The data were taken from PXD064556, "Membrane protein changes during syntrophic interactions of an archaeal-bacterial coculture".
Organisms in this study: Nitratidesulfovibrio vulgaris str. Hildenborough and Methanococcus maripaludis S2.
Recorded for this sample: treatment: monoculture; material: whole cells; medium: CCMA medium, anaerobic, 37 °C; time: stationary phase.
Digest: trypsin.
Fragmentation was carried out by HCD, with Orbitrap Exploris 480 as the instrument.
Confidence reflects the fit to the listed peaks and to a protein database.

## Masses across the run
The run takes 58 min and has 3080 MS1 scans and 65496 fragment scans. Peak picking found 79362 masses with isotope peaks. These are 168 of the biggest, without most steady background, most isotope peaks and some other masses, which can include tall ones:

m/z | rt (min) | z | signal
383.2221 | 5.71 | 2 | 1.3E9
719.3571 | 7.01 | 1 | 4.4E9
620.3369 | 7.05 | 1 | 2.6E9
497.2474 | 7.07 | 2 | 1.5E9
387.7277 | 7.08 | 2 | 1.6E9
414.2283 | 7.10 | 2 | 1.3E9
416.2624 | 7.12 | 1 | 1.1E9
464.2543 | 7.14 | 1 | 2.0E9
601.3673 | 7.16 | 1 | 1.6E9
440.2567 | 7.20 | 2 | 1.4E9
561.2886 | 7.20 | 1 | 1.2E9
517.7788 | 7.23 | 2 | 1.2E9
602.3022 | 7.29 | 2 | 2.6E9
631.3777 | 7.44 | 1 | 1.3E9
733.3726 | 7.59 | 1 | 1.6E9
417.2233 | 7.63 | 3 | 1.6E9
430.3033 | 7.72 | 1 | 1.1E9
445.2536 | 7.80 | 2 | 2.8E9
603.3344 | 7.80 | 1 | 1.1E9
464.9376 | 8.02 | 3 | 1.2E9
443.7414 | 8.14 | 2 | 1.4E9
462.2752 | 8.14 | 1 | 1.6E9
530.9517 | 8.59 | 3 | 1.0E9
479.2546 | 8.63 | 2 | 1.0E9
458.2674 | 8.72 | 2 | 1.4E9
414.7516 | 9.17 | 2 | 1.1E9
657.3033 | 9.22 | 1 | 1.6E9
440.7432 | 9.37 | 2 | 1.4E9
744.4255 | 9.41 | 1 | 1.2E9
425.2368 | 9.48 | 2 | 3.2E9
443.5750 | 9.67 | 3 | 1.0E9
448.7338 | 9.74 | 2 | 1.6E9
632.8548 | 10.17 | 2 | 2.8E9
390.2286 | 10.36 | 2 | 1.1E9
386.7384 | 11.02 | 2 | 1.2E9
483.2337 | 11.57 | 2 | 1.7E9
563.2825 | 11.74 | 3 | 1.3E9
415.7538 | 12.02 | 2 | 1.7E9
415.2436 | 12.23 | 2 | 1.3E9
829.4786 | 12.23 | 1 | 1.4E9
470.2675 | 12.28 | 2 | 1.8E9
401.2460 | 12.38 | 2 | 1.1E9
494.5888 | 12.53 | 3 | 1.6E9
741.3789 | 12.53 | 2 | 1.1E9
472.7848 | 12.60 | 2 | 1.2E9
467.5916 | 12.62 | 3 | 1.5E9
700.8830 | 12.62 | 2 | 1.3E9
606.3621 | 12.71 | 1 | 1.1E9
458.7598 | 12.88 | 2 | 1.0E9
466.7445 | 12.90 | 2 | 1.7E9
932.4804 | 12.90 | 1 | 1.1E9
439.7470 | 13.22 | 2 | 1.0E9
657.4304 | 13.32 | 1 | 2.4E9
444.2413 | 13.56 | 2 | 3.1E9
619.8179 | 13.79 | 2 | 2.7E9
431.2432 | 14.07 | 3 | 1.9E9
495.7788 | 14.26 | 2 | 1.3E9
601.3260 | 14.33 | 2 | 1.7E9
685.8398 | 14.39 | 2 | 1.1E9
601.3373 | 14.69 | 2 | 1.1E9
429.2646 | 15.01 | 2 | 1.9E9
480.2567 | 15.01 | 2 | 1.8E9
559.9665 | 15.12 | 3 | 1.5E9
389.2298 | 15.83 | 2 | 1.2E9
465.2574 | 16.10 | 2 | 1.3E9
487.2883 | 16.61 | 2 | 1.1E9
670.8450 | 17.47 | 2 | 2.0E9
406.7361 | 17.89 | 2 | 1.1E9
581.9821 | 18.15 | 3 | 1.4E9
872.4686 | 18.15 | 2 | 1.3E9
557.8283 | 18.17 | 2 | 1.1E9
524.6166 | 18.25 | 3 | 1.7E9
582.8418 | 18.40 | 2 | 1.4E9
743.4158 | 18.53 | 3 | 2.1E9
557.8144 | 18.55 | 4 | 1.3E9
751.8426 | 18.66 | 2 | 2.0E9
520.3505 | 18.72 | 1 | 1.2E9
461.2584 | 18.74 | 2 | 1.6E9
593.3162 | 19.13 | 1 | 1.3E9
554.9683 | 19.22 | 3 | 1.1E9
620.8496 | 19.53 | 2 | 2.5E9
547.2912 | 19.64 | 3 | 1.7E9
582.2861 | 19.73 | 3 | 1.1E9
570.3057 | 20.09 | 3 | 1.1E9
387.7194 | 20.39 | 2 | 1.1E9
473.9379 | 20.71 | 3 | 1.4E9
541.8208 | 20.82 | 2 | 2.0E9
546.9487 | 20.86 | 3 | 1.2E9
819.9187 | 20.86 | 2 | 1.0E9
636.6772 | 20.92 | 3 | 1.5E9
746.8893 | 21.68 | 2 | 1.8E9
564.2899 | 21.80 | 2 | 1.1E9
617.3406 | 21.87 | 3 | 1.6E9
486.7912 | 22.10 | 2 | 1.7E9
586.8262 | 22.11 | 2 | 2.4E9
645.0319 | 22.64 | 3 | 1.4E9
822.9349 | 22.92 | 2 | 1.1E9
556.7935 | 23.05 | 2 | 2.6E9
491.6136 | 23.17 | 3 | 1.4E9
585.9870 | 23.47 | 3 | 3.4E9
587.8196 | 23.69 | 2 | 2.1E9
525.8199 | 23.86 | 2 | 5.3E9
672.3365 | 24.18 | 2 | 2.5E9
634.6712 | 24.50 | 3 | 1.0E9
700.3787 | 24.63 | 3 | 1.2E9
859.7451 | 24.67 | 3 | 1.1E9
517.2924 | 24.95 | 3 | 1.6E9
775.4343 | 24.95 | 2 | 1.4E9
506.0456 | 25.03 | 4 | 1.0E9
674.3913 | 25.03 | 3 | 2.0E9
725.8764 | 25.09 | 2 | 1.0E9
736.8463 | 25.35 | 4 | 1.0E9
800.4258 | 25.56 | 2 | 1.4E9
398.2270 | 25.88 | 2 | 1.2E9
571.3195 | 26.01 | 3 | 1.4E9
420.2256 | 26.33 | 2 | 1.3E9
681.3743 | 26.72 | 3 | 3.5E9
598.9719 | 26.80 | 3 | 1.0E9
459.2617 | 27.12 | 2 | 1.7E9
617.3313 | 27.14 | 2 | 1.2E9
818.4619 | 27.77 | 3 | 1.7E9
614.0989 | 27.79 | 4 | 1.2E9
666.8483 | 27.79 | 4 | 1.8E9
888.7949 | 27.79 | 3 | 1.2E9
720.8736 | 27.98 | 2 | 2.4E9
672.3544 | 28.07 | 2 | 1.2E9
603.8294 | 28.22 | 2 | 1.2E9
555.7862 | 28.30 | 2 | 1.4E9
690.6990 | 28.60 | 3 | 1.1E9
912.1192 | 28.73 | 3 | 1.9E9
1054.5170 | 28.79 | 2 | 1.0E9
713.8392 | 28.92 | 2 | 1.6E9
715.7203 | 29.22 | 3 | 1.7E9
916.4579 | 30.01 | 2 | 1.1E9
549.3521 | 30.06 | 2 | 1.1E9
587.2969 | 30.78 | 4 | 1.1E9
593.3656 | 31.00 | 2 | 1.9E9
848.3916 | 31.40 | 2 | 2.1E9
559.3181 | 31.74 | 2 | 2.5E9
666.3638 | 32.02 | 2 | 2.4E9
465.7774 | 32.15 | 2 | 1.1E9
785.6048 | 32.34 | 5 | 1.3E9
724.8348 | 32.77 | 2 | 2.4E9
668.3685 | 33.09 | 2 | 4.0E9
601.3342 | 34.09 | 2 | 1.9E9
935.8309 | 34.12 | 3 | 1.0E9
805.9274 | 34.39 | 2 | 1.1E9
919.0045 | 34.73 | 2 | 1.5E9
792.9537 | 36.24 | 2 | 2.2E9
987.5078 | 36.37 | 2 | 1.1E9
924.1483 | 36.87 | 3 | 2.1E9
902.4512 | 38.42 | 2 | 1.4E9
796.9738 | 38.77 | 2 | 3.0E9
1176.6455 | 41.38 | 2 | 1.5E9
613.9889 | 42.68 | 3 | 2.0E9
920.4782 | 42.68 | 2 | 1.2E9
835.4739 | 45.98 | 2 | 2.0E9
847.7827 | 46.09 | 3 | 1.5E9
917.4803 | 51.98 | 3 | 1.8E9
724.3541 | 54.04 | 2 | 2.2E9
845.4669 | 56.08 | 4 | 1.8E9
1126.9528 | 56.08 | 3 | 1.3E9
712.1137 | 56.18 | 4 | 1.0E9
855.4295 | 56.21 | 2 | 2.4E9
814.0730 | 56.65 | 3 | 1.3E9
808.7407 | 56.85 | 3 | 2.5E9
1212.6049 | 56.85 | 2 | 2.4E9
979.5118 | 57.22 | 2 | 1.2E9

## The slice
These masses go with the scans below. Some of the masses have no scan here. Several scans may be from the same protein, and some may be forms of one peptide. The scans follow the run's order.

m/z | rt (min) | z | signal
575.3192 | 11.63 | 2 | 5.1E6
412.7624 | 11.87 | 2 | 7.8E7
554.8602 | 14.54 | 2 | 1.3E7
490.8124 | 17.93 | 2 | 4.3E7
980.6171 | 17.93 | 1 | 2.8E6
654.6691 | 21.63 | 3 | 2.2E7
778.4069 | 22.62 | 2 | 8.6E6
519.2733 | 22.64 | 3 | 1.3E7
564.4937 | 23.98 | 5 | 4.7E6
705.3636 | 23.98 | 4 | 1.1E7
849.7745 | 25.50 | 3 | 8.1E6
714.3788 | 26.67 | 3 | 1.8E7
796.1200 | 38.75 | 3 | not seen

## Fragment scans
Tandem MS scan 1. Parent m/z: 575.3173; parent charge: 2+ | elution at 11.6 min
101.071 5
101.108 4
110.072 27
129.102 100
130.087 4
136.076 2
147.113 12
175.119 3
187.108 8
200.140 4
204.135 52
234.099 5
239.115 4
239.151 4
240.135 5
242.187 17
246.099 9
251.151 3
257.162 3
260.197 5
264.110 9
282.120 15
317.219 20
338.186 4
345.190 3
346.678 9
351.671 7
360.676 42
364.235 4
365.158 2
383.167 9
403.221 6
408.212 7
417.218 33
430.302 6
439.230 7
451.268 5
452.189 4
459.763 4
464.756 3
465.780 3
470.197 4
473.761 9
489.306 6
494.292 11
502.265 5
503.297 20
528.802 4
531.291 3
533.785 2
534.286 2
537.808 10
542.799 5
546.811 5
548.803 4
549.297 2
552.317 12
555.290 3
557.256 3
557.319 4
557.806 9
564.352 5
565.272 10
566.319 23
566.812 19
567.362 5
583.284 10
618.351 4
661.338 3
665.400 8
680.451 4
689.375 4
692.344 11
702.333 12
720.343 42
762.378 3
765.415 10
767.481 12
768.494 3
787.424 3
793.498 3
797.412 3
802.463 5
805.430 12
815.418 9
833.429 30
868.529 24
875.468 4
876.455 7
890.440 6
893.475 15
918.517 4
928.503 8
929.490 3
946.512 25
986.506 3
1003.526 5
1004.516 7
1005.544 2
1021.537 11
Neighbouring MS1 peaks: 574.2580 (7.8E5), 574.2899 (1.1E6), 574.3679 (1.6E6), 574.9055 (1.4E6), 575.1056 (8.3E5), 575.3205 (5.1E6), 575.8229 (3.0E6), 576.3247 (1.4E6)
Marked peaks: none
Leading candidate: no reliable match

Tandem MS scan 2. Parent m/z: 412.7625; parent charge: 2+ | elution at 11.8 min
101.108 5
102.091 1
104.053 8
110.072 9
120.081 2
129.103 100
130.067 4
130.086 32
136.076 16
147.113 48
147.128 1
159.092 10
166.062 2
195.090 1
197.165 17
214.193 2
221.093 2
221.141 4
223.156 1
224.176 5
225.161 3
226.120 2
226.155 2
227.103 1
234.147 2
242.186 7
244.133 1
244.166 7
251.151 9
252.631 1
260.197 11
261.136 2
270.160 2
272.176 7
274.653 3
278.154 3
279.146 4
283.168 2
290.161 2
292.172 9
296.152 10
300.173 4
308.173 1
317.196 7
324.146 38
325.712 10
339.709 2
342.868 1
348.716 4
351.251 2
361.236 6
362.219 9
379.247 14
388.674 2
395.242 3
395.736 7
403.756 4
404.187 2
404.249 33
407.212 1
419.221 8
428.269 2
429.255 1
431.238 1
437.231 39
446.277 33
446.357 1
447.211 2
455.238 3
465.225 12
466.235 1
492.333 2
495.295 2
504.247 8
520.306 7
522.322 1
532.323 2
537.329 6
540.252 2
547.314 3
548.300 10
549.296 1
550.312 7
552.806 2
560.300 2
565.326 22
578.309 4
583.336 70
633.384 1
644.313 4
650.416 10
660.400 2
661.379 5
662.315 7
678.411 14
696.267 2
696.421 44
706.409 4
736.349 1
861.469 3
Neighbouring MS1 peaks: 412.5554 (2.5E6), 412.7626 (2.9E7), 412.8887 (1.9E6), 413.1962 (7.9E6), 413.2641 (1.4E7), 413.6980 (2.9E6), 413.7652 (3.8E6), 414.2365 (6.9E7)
Marked peaks:
- 147.113: y1+ +K
- 244.166: y2+ +P
- 583.336: y5+ +PEI
- 292.172: y5++
- 696.421: y6+ +L
- 348.716: y6++
- 242.186: b2+ +KL
- 678.411: b6+
- 339.709: b6++
- 129.103: y1-H2O+
- 130.086: y1-NH3+
- 565.326: y5-H2O+
- 283.168: y5-H2O++
- 224.176: b2-H2O+
- 225.161: b2-NH3+
- 660.400: b6-H2O+
- 661.379: b6-NH3+
- 101.108: a1+
- 214.193: a2+
- 650.416: a6+
- 403.756: precursor-H2O++
- 404.249: precursor-NH3++
Leading candidate: KLPEIPK (toss-up)

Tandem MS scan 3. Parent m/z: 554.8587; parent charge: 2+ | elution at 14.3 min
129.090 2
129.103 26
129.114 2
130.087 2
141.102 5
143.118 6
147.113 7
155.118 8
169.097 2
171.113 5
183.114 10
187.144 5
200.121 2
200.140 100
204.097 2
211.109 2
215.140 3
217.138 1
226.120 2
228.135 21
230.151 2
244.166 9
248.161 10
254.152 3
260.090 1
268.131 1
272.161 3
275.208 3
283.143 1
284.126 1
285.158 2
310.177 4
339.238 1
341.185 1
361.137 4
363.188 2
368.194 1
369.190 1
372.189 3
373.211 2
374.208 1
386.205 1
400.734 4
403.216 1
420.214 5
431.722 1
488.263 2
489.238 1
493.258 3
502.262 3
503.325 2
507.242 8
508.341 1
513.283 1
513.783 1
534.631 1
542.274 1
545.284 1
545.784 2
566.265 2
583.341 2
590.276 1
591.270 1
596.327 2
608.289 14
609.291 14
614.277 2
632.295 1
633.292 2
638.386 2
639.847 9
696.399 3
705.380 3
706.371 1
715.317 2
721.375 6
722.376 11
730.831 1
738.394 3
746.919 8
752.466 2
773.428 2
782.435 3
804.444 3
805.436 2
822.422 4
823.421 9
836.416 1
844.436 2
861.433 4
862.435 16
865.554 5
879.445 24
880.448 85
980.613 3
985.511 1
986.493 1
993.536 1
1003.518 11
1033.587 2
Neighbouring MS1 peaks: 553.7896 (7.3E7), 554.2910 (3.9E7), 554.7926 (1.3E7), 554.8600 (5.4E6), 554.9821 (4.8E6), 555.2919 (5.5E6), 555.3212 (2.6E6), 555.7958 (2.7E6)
Marked peaks:
- 147.113: y1+ +K
- 244.166: y2+ +P
- 583.341: y5+ +PEI
- 980.613: y9+
- 752.466: b7+
- 865.554: b8+ +I
- 129.103: y1-H2O+
- 130.087: y1-NH3+
- 339.238: y3-H2O+
Leading candidate: KVGKLPEIPK (very likely)
Probable second peptide in the scan: NIGTLTSGDTK, 2+, precursor 553.79. Ions: b2+ 228.135, y2+ 248.161, b3+ 285.158, y3+ 363.188, b4+ 386.205, y5+ 507.242, y6+ 608.289, y7+ 721.375, y8+ 822.422, y9+ 879.445

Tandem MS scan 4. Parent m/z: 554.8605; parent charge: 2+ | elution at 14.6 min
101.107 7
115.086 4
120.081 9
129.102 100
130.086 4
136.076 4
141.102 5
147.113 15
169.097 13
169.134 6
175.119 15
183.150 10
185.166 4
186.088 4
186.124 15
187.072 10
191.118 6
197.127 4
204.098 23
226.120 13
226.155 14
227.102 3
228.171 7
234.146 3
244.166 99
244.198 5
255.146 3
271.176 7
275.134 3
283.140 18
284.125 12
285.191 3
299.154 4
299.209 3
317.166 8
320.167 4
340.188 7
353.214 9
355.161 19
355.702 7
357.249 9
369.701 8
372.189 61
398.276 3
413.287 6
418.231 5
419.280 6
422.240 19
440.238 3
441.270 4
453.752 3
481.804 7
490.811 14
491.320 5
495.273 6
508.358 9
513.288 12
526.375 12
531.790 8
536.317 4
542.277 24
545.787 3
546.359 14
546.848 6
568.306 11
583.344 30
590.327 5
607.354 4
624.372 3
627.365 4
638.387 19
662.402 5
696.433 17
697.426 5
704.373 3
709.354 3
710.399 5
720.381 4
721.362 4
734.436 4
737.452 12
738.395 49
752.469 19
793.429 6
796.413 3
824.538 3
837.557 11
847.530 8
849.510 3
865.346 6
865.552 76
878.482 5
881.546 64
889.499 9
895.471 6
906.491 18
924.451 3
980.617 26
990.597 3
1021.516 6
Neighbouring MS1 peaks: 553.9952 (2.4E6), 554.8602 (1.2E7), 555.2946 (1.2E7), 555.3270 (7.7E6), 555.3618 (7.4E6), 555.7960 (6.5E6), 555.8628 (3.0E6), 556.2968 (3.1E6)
Same precursor as scan 3 and at about the same time. Shared peaks include scan 3's b7+, b8+, y1+, y2+, y5+ and y9+.
Marked peaks:
- 147.113: y1+ +K
- 244.166: y2+ +P
- 357.249: y3+ +I
- 583.344: y5+ +PE
- 696.433: y6+ +L
- 881.546: y8+ +GK
- 441.270: y8++
- 980.617: y9+ +V
- 490.811: y9++
- 228.171: b2+ +KV
- 285.191: b3+ +G
- 413.287: b4+ +K
- 526.375: b5+ +L
- 752.469: b7+ +PE
- 865.552: b8+ +I
- 481.804: b9++ +P
- 129.102: y1-H2O+
- 130.086: y1-NH3+
- 226.155: y2-H2O+
- 508.358: b5-H2O+
- 847.530: b8-H2O+
- 101.107: a1+
- 837.557: a8+
- 299.209: GKL internal
- 340.188: LPE internal
- 398.276: VGKL internal
Leading candidate: KVGKLPEIPK (near certain)

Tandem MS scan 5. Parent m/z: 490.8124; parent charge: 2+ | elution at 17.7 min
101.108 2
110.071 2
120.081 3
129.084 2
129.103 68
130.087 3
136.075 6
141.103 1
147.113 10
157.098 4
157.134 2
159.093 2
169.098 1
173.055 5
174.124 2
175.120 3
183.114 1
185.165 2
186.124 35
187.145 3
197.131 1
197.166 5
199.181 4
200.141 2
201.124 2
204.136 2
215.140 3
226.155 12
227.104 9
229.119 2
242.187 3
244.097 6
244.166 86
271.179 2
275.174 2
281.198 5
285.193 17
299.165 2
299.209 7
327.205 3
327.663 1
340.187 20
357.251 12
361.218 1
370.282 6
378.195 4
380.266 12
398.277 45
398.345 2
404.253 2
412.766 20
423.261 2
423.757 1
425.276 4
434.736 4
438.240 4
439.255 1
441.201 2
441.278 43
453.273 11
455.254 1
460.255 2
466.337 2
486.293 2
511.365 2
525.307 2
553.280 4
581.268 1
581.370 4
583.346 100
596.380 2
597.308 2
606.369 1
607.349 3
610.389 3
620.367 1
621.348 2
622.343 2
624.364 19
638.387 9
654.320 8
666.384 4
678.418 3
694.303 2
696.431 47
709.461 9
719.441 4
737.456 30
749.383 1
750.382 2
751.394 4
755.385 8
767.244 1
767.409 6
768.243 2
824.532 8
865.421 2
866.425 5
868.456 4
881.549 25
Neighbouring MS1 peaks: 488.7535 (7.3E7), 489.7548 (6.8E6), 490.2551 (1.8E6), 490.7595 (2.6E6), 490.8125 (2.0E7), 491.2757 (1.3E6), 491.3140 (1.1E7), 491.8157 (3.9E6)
Against scan 3, this peptide measures about 128.09 Da lighter. Shared peaks include that scan's y1+, y2+ and y5+. Moved by the same mass: scan 3's b8+ to 737.456 (b7+ here).
Marked peaks:
- 147.113: y1+ +K
- 244.166: y2+ +P
- 357.251: y3+ +I
- 486.293: y4+ +E
- 583.346: y5+ +P
- 696.431: y6+ +L
- 824.532: y7+ +K
- 412.766: y7++
- 881.549: y8+ +G
- 441.278: y8++
- 157.098: b2+ +VG
- 285.193: b3+ +K
- 398.277: b4+ +L
- 737.456: b7+ +PEI
- 130.087: y1-NH3+
- 226.155: y2-H2O+
- 678.418: y6-H2O+
- 404.253: y7-NH3++
- 380.266: b4-H2O+
- 607.349: b6-NH3+
- 719.441: b7-H2O+
- 129.103: a2+
- 370.282: a4+
- 709.461: a7+
- 186.124: GK internal
- 227.104: PE internal
- 242.187: KL internal
- 299.209: GKL internal
- 340.187: LPE internal
- 453.273: LPEI internal
- 101.108: Imm-K
Leading candidate: VGKLPEIPK (near certain)

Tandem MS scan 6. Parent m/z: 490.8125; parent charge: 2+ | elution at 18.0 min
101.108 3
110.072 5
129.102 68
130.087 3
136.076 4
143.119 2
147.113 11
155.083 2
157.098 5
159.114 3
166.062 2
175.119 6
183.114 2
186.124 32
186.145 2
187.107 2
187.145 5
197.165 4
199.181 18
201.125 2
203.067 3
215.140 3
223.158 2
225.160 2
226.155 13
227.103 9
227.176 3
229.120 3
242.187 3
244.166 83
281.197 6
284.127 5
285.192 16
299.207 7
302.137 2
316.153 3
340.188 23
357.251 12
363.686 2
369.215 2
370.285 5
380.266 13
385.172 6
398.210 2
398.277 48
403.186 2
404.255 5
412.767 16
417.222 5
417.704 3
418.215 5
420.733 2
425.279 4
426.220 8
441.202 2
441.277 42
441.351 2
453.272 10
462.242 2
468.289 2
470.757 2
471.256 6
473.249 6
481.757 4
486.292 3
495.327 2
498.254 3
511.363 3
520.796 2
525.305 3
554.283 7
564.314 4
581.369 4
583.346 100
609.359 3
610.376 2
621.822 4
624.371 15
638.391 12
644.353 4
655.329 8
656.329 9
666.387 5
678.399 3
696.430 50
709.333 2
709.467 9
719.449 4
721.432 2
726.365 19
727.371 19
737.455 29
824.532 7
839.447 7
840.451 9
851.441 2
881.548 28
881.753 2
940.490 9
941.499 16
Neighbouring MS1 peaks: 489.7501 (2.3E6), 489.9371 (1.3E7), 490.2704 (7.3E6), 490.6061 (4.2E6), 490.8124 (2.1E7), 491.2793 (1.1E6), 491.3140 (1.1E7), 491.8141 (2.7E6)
The same precursor as scan 5 and at about the same time. The peaks in common include that scan's y3+, y4+, y5+, y6+, y7+, y7++, y8+ and y8++.
Marked peaks:
- 147.113: y1+ +K
- 244.166: y2+ +P
- 357.251: y3+ +I
- 486.292: y4+ +E
- 583.346: y5+ +P
- 696.430: y6+ +L
- 824.532: y7+ +K
- 412.767: y7++
- 881.548: y8+ +G
- 441.277: y8++
- 157.098: b2+ +VG
- 285.192: b3+ +K
- 398.277: b4+ +L
- 495.327: b5+ +P
- 624.371: b6+ +E
- 737.455: b7+ +I
- 130.087: y1-NH3+
- 226.155: y2-H2O+
- 404.255: y7-NH3++
- 380.266: b4-H2O+
- 719.449: b7-H2O+
- 129.102: a2+
- 370.285: a4+
- 709.467: a7+
- 186.124: GK internal
- 227.103: PE internal
- 242.187: KL internal
- 299.207: GKL internal
- 340.188: LPE internal
- 453.272: LPEI internal
- 101.108: Imm-K
Leading candidate: VGKLPEIPK (near certain)
Probable second peptide in the scan: ILDSVTIATHNQR, 3+, precursor 489.94. Ions: y1+ 175.119, b2+ 227.176, y3+ 417.222, y4+ 554.283, y5+ 655.329, y6+ 726.365, y7+ 839.447

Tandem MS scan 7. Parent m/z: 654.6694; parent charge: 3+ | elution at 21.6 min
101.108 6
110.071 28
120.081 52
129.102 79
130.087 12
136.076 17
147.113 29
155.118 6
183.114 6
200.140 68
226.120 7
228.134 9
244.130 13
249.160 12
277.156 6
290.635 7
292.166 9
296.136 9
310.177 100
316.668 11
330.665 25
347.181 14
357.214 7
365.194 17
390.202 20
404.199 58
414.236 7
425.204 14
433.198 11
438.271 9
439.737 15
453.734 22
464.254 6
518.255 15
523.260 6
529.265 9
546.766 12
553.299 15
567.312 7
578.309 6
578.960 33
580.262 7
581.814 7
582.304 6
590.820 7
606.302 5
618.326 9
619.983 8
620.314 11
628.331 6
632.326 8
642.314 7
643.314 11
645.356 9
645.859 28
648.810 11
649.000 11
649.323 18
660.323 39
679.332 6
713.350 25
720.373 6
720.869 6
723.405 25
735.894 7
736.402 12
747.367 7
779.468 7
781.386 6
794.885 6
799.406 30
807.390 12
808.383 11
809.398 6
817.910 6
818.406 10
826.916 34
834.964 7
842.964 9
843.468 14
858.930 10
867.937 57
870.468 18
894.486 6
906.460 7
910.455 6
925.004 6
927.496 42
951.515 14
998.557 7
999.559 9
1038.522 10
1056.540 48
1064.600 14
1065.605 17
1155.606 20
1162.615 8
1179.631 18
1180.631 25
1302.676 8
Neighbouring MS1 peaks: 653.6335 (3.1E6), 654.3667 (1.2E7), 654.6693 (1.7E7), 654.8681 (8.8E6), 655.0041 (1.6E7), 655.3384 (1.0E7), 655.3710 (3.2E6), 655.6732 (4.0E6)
Marked peaks:
- 147.113: y1+ +K
- 310.177: y2+ +Y
- 425.204: y3+ +D
- 553.299: y4+ +K
- 277.156: y4++
- 723.405: y6+ +GI
- 870.468: y7+ +F
- 927.496: y8+ +G
- 464.254: y8++
- 1056.540: y9+ +E
- 1155.606: y10+ +V
- 578.309: y10++
- 1302.676: y11+ +F
- 720.373: y12++ +H
- 799.406: y14++ +GT
- 867.937: y15++ +H
- 578.960: y15+++
- 228.134: b2+ +NI
- 365.194: b3+ +H
- 523.260: b5+ +GT
- 660.323: b6+ +H
- 330.665: b6++
- 807.390: b7+ +F
- 404.199: b7++
- 906.460: b8+ +V
- 453.734: b8++
- 518.255: b9++ +E
- 546.766: b10++ +G
- 648.810: b12++ +FG
- 826.916: b15++ +IKD
- 129.102: y1-H2O+
- 130.087: y1-NH3+
- 292.166: y2-H2O+
- 1038.522: y9-H2O+
- 858.930: y15-H2O++
- 347.181: b3-H2O+
- 642.314: b6-H2O+
- 817.910: b15-H2O++
- 818.406: b15-NH3++
- 200.140: a2+
- 632.326: a6+
- 244.130: KD internal
- 296.136: HGT internal
- 357.214: IKD internal
- 414.236: GIKD internal
- 433.198: HGTH internal
- 101.108: Imm-K
- 110.071: Imm-H
- 120.081: Imm-F
- 136.076: Imm-Y
- 720.869: y12++ M+1
Leading candidate: NIHGTHFVEGFGIKDYK (near certain)

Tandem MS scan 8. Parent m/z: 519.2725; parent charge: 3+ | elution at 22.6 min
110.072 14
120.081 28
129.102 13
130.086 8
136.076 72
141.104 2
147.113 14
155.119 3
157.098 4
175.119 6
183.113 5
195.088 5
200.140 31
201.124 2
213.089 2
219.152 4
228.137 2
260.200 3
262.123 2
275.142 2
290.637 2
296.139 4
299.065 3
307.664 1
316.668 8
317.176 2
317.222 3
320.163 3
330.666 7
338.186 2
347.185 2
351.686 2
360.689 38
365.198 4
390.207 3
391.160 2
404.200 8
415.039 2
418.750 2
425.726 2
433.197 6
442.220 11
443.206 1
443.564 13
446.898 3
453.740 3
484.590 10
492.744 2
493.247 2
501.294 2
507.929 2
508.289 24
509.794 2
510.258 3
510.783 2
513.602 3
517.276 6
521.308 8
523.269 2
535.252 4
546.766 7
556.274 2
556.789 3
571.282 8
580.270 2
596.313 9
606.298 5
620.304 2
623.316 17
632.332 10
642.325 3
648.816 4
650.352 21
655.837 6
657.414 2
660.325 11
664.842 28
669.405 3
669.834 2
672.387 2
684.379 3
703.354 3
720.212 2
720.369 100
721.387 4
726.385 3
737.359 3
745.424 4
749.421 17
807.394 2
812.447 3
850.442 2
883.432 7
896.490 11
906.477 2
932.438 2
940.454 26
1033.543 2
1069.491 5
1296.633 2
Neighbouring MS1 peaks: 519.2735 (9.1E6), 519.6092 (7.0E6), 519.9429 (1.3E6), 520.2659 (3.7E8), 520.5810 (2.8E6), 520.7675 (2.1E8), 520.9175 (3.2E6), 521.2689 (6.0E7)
Against scan 7, the neutral mass is about 406.19 Da lighter. Recurring here: that scan's b6++, b7+, b7++, b8+, b8++, b10++, b12++ and y1+. Shifted by that mass: scan 7's y6+ to 317.222 (y3+ here), y8+ to 521.308 (y5+ here), y9+ to 650.352 (y6+ here), y10+ to 749.421 (y7+ here), y11+ to 896.490 (y8+ here).
Marked peaks:
- 147.113: y1+ +K
- 260.200: y2+ +I
- 317.222: y3+ +G
- 521.308: y5+ +GF
- 650.352: y6+ +E
- 749.421: y7+ +V
- 896.490: y8+ +F
- 1033.543: y9+ +H
- 517.276: y9++
- 596.313: y11++ +GT
- 664.842: y12++ +H
- 443.564: y12+++
- 721.387: y13++ +I
- 228.137: b2+ +NI
- 365.198: b3+ +H
- 523.269: b5+ +GT
- 660.325: b6+ +H
- 330.666: b6++
- 807.394: b7+ +F
- 404.200: b7++
- 906.477: b8+ +V
- 453.740: b8++
- 546.766: b10++ +EG
- 620.304: b11++ +F
- 1296.633: b12+ +G
- 648.816: b12++
- 129.102: y1-H2O+
- 130.086: y1-NH3+
- 632.332: y6-H2O+
- 316.668: y6-H2O++
- 655.837: y12-H2O++
- 347.185: b3-H2O+
- 642.325: b6-H2O+
- 200.140: a2+
- 513.602: precursor-NH3+++
- 296.139: HGT internal
- 433.197: HGTH internal
- 443.206: GTHF internal
- 110.072: Imm-H
- 120.081: Imm-F
Leading candidate: NIHGTHFVEGFGIK (near certain)

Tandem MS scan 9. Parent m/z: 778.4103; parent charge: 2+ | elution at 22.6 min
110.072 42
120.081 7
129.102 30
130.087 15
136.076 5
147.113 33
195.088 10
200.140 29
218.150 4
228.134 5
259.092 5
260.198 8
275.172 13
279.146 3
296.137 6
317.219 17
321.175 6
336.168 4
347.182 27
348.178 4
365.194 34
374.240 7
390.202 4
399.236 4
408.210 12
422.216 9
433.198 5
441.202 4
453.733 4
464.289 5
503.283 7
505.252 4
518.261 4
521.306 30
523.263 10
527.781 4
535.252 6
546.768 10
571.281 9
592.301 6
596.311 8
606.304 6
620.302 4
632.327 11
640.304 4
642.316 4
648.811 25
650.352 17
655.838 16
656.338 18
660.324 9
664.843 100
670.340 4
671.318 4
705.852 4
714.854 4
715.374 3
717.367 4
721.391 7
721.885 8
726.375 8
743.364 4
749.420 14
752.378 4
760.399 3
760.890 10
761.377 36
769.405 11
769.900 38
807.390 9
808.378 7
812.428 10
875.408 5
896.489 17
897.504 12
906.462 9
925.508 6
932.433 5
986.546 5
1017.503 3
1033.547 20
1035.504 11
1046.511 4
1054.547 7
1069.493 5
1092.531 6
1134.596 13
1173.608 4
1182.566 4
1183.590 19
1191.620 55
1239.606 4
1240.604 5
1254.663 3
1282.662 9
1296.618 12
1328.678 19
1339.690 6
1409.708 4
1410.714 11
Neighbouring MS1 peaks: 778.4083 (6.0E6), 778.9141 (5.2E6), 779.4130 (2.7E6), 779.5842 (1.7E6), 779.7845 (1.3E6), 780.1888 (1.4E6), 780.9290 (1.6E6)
Same neutral mass as scan 8, at another charge and at about the same time. Recurring here: that scan's y5+, y6+, y7+, y8+, y9+, y11++, y12++ and y13++.
Marked peaks:
- 147.113: y1+ +K
- 260.198: y2+ +I
- 317.219: y3+ +G
- 464.289: y4+ +F
- 521.306: y5+ +G
- 650.352: y6+ +E
- 749.420: y7+ +V
- 896.489: y8+ +F
- 1033.547: y9+ +H
- 1134.596: y10+ +T
- 1191.620: y11+ +G
- 596.311: y11++
- 1328.678: y12+ +H
- 664.843: y12++
- 721.391: y13++ +I
- 228.134: b2+ +NI
- 365.194: b3+ +H
- 422.216: b4+ +G
- 523.263: b5+ +T
- 660.324: b6+ +H
- 807.390: b7+ +F
- 906.462: b8+ +V
- 453.733: b8++
- 1035.504: b9+ +E
- 518.261: b9++
- 1092.531: b10+ +G
- 546.768: b10++
- 1239.606: b11+ +F
- 620.302: b11++
- 1296.618: b12+ +G
- 648.811: b12++
- 1409.708: b13+ +I
- 129.102: y1-H2O+
- 130.087: y1-NH3+
- 1173.608: y11-H2O+
- 655.838: y12-H2O++
- 656.338: y12-NH3++
- 347.182: b3-H2O+
- 505.252: b5-H2O+
- 642.316: b6-H2O+
- 1017.503: b9-H2O+
- 640.304: b12-NH3++
- 200.140: a2+
- 632.327: a6+
- 769.405: precursor-H2O++
- 769.900: precursor-NH3++
- 195.088: HG internal
- 296.137: HGT internal
- 433.198: HGTH internal
- 110.072: Imm-H
- 120.081: Imm-F
- 1240.604: b11+ M+1
Leading candidate: NIHGTHFVEGFGIK (near certain)

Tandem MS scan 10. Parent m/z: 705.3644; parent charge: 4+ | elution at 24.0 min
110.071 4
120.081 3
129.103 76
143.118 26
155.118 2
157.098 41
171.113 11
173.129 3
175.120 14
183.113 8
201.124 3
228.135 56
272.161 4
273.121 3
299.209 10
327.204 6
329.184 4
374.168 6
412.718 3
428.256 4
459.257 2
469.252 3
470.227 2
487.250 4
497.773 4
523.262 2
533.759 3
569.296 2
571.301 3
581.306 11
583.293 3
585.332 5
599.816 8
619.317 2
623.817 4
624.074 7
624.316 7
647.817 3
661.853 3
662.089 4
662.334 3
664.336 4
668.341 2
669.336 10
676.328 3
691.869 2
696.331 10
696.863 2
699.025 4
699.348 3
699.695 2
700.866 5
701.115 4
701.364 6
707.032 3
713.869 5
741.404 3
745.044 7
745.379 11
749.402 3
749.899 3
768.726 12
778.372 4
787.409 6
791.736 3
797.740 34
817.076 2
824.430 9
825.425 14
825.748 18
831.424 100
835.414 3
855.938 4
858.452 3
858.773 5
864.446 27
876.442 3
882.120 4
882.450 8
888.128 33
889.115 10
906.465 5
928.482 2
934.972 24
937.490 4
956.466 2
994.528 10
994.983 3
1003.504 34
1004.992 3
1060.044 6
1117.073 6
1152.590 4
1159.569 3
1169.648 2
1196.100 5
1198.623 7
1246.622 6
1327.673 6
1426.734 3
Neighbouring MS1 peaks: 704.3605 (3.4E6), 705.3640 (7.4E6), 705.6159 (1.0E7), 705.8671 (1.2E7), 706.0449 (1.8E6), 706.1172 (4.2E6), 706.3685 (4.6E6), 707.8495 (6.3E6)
Marked peaks:
- 175.120: y1+ +R
- 581.306: y4+ +YKD
- 696.331: y5+ +D
- 824.430: y6+ +K
- 412.718: y6++
- 469.252: y7++ +I
- 994.528: y8+ +G
- 497.773: y8++
- 571.301: y9++ +F
- 1198.623: y10+ +G
- 599.816: y10++
- 1327.673: y11+ +E
- 664.336: y11++
- 1426.734: y12+ +V
- 713.869: y12++
- 787.409: y13++ +F
- 855.938: y14++ +H
- 906.465: y15++ +T
- 934.972: y16++ +G
- 1003.504: y17++ +H
- 669.336: y17+++
- 1060.044: y18++ +I
- 707.032: y18+++
- 1117.073: y19++ +N
- 745.044: y19+++
- 1152.590: y20++ +A
- 768.726: y20+++
- 1196.100: y21++ +S
- 797.740: y21+++
- 1246.622: y22++ +T
- 831.424: y22+++
- 864.446: y23+++ +V
- 888.128: y24+++ +A
- 157.098: b2+ +GV
- 228.135: b3+ +A
- 327.204: b4+ +V
- 428.256: b5+ +T
- 696.863: b14++
- 882.120: b25+++
- 273.121: y2-NH3+
- 994.983: y17-NH3++
- 129.103: a2+
- 299.209: a4+
- 700.866: precursor-H2O++++
- 701.115: precursor-NH3++++
- 143.118: VA-CO internal
- 171.113: VA internal
- 173.129: VT-CO internal
- 183.113: VT-H2O internal
- 201.124: VT internal
- 272.161: AVT internal
- 374.168: TSAN internal
- 110.071: Imm-H
- 120.081: Imm-F
- 701.364: precursor-NH3++++ M+1
- 745.379: y19+++ M+1
- 882.450: b25+++ M+1
Leading candidate: GVAVTSANIHGTHFVEGFGIKDYKDR (near certain)

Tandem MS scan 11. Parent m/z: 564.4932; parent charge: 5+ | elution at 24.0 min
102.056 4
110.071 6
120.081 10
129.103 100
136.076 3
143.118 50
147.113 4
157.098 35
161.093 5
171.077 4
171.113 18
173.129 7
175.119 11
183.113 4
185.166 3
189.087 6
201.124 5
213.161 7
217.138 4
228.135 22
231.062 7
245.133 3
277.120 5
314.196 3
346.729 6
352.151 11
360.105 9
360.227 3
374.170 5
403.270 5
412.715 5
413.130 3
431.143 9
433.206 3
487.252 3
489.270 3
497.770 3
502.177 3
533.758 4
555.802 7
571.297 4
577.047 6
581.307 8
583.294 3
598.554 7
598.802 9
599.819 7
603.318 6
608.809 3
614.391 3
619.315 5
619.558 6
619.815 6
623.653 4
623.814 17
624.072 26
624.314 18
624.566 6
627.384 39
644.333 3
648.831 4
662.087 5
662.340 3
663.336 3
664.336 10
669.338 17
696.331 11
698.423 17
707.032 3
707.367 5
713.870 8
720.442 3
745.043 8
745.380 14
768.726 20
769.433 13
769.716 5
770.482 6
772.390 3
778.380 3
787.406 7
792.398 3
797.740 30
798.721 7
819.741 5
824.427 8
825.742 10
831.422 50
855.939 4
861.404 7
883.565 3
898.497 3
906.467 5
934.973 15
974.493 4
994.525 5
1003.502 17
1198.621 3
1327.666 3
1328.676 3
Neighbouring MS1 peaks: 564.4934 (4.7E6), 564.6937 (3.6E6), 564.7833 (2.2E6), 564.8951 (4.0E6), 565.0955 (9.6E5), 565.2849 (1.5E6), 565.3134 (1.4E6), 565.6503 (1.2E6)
The same neutral mass as scan 10, at another charge and at about the same time. Recurring here: that scan's y16++, y17++, y17+++, y18+++, y19+++, y20+++, y21+++ and y22+++.
Marked peaks:
- 175.119: y1+ +R
- 581.307: y4+ +YKD
- 696.331: y5+ +D
- 824.427: y6+ +K
- 412.715: y6++
- 994.525: y8+ +GI
- 497.770: y8++
- 571.297: y9++ +F
- 1198.621: y10+ +G
- 599.819: y10++
- 1327.666: y11+ +E
- 664.336: y11++
- 713.870: y12++ +V
- 787.406: y13++ +F
- 855.939: y14++ +H
- 906.467: y15++ +T
- 934.973: y16++ +G
- 623.653: y16+++
- 1003.502: y17++ +H
- 669.338: y17+++
- 707.032: y18+++ +I
- 745.043: y19+++ +N
- 768.726: y20+++ +A
- 797.740: y21+++ +S
- 831.422: y22+++ +T
- 157.098: b2+ +GV
- 228.135: b3+ +A
- 129.103: a2+
- 143.118: VA-CO internal
- 161.093: TS-CO internal
- 171.077: TS-H2O internal
- 171.113: VA internal
- 173.129: VT-CO internal
- 183.113: VT-H2O internal
- 189.087: TS internal
- 201.124: VT internal
- 374.170: TSAN internal
- 433.206: FVEG internal
- 102.056: Imm-E
- 110.071: Imm-H
- 120.081: Imm-F
- 136.076: Imm-Y
- 707.367: y18+++ M+1
- 745.380: y19+++ M+1
- 1328.676: y11+ M+1
Leading candidate: GVAVTSANIHGTHFVEGFGIKDYKDR (near certain)
Probable second peptide in the scan: HLKEVLLEEPEVMK, 3+, precursor 565.31. Ions: y1+ 147.113, y5+ 603.318, b6+ 720.442, y7+ 861.404, y8+ 974.493

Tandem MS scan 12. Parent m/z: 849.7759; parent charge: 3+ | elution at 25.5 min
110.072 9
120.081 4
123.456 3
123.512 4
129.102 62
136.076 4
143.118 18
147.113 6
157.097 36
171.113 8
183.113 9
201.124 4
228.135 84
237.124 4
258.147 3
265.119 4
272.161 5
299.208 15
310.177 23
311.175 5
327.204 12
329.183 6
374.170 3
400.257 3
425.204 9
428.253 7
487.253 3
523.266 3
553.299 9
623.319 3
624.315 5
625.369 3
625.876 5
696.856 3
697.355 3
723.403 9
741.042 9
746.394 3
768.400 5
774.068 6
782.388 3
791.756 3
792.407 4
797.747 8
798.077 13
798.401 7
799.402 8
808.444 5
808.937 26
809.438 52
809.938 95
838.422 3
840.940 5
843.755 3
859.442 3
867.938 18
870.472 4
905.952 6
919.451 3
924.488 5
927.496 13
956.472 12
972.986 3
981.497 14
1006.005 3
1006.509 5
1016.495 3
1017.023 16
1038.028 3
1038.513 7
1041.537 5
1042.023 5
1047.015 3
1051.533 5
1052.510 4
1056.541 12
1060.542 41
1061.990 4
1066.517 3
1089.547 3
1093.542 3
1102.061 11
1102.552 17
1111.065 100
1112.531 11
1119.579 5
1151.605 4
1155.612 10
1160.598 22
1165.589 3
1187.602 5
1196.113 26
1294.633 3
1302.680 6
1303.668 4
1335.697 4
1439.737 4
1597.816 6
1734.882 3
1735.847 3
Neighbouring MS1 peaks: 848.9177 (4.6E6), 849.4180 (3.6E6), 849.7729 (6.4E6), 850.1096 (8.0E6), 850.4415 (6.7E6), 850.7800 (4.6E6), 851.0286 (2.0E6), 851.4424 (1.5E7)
Compared with scan 10, this peptide measures about 271.12 Da lighter. The peaks in common include that scan's b2+, b3+, b4+, b5+ and b14++. Shifted by that mass: scan 10's y4+ to 310.177 (y2+ here), y5+ to 425.204 (y3+ here), y6+ to 553.299 (y4+ here), y8+ to 723.403 (y6+ here), y10+ to 927.496 (y8+ here).
Marked peaks:
- 147.113: y1+ +K
- 310.177: y2+ +Y
- 425.204: y3+ +D
- 553.299: y4+ +K
- 723.403: y6+ +GI
- 870.472: y7+ +F
- 927.496: y8+ +G
- 1056.541: y9+ +E
- 1155.612: y10+ +V
- 1302.680: y11+ +F
- 1439.737: y12+ +H
- 1597.816: y14+ +GT
- 799.402: y14++
- 1734.882: y15+ +H
- 867.938: y15++
- 924.488: y16++ +I
- 981.497: y17++ +N
- 1017.023: y18++ +A
- 1060.542: y19++ +S
- 1111.065: y20++ +T
- 1160.598: y21++ +V
- 774.068: y21+++
- 1196.113: y22++ +A
- 797.747: y22+++
- 157.097: b2+ +GV
- 228.135: b3+ +A
- 327.204: b4+ +V
- 428.253: b5+ +T
- 623.319: b13++
- 696.856: b14++ +F
- 746.394: b15++ +V
- 1119.579: b22++
- 972.986: y17-NH3++
- 1051.533: y19-H2O++
- 1102.061: y20-H2O++
- 1102.552: y20-NH3++
- 1151.605: y21-H2O++
- 1187.602: y22-NH3++
- 129.102: a2+
- 299.208: a4+
- 400.257: a5+
- 143.118: VA-CO internal
- 171.113: VA internal
- 183.113: VT-H2O internal
- 201.124: VT internal
- 272.161: AVT internal
- 374.170: TSAN internal
- 110.072: Imm-H
- 120.081: Imm-F
- 136.076: Imm-Y
- 697.355: b14++ M+1
- 798.077: y22+++ M+1
Leading candidate: GVAVTSANIHGTHFVEGFGIKDYK (near certain)

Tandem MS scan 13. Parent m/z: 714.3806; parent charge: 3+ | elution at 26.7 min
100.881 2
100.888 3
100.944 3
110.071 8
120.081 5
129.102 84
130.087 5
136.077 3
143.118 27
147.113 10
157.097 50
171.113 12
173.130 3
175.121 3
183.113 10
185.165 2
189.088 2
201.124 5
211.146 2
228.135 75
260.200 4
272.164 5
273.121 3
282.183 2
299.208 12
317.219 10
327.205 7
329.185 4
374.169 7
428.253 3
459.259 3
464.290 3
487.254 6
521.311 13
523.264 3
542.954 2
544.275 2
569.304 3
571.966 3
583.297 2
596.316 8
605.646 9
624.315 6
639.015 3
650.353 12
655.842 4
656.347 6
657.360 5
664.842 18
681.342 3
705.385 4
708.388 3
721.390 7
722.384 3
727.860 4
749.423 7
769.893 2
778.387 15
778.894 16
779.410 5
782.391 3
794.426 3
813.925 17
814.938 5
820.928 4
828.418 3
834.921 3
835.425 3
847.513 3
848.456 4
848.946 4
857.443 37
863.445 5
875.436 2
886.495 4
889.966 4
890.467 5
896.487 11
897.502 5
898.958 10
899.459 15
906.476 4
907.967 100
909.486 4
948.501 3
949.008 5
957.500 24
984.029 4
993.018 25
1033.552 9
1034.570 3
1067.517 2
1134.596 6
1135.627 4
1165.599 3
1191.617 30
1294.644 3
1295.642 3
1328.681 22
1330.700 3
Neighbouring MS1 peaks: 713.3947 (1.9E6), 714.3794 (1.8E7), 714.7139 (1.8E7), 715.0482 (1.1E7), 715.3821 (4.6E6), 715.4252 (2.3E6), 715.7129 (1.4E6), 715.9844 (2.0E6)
Compared with scan 12, this peptide measures about 406.19 Da lighter. Shared peaks include scan 12's b2+, b3+, b4+, b5+ and y1+. Shifted by that mass: that scan's y6+ to 317.219 (y3+ here), y7+ to 464.290 (y4+ here), y8+ to 521.311 (y5+ here), y9+ to 650.353 (y6+ here), y10+ to 749.423 (y7+ here).
Marked peaks:
- 147.113: y1+ +K
- 260.200: y2+ +I
- 317.219: y3+ +G
- 464.290: y4+ +F
- 521.311: y5+ +G
- 650.353: y6+ +E
- 749.423: y7+ +V
- 896.487: y8+ +F
- 1033.552: y9+ +H
- 1134.596: y10+ +T
- 1191.617: y11+ +G
- 596.316: y11++
- 1328.681: y12+ +H
- 664.842: y12++
- 721.390: y13++ +I
- 813.925: y15++ +AN
- 857.443: y16++ +S
- 907.967: y17++ +T
- 957.500: y18++ +V
- 993.018: y19++ +A
- 157.097: b2+ +GV
- 228.135: b3+ +A
- 327.205: b4+ +V
- 428.253: b5+ +T
- 130.087: y1-NH3+
- 299.208: y3-H2O+
- 655.842: y12-H2O++
- 769.893: y14-NH3++
- 898.958: y17-H2O++
- 899.459: y17-NH3++
- 948.501: y18-H2O++
- 129.102: a2+
- 143.118: VA-CO internal
- 171.113: VA internal
- 173.130: VT-CO internal
- 183.113: VT-H2O internal
- 189.088: TS internal
- 201.124: VT internal
- 273.121: SAN internal
- 374.169: TSAN internal
- 110.071: Imm-H
- 120.081: Imm-F
- 949.008: y18-H2O++ M+1
Leading candidate: GVAVTSANIHGTHFVEGFGIK (near certain)

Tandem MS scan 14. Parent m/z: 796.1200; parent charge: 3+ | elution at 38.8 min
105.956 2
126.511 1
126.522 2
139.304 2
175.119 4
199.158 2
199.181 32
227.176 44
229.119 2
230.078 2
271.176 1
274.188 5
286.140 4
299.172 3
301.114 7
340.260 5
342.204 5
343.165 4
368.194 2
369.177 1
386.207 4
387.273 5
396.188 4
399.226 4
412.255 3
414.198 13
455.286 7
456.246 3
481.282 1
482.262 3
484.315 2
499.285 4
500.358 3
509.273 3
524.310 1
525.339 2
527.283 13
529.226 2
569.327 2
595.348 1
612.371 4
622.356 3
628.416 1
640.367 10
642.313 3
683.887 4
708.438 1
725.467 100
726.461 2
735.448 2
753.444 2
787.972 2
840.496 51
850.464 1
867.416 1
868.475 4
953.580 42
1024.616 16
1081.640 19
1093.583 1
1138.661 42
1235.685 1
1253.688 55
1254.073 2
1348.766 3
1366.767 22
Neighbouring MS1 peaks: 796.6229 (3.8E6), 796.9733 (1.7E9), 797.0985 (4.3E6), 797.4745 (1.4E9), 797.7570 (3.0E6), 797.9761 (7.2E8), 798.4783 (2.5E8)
Marked peaks:
- 175.119: y1+ +R
- 525.339: b5+
- 612.371: b6+ +S
- 1366.767: b13+
- 683.887: b13++
- 271.176: y2-NH3+
- 595.348: b6-NH3+
- 1348.766: b13-H2O+
- 286.140: EGV internal
- 399.226: LEGV internal
- 412.255: VSKP internal
Leading candidate: LVSKPSLEGVARELRLDM(+15.99)SLR selected as M+1 (toss-up)

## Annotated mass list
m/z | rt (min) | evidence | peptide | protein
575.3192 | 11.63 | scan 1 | unassigned | -
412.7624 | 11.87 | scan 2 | KLPEIPK (uncertain) | serS, if the peptide is right
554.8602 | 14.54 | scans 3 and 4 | KVGKLPEIPK | serS
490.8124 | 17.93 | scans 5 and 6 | VGKLPEIPK | serS
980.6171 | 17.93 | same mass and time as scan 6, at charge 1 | VGKLPEIPK | serS
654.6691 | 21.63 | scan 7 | NIHGTHFVEGFGIKDYK | serS
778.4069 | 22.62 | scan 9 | NIHGTHFVEGFGIK | serS
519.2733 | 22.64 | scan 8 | NIHGTHFVEGFGIK | serS
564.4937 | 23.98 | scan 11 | GVAVTSANIHGTHFVEGFGIKDYKDR | serS
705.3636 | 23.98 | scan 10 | GVAVTSANIHGTHFVEGFGIKDYKDR | serS
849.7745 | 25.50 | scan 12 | GVAVTSANIHGTHFVEGFGIKDYK | serS
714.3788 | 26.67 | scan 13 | GVAVTSANIHGTHFVEGFGIK | serS
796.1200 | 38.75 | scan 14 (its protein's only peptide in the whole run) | LVSKPSLEGVARELRLDM(+15.99)SLR selected as M+1 (uncertain) | rnc, if the peptide is right (rests on one peptide)

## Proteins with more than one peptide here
- Scans 3, 4, 5, 6, 7, 8, 9, 10, 11, 12 and 13: 7 peptides of Type-2 serine--tRNA ligase (serS, O30520). These scans cover residues 439-464 and 500-509 of its 514 residues. Scan 2 may belong here too.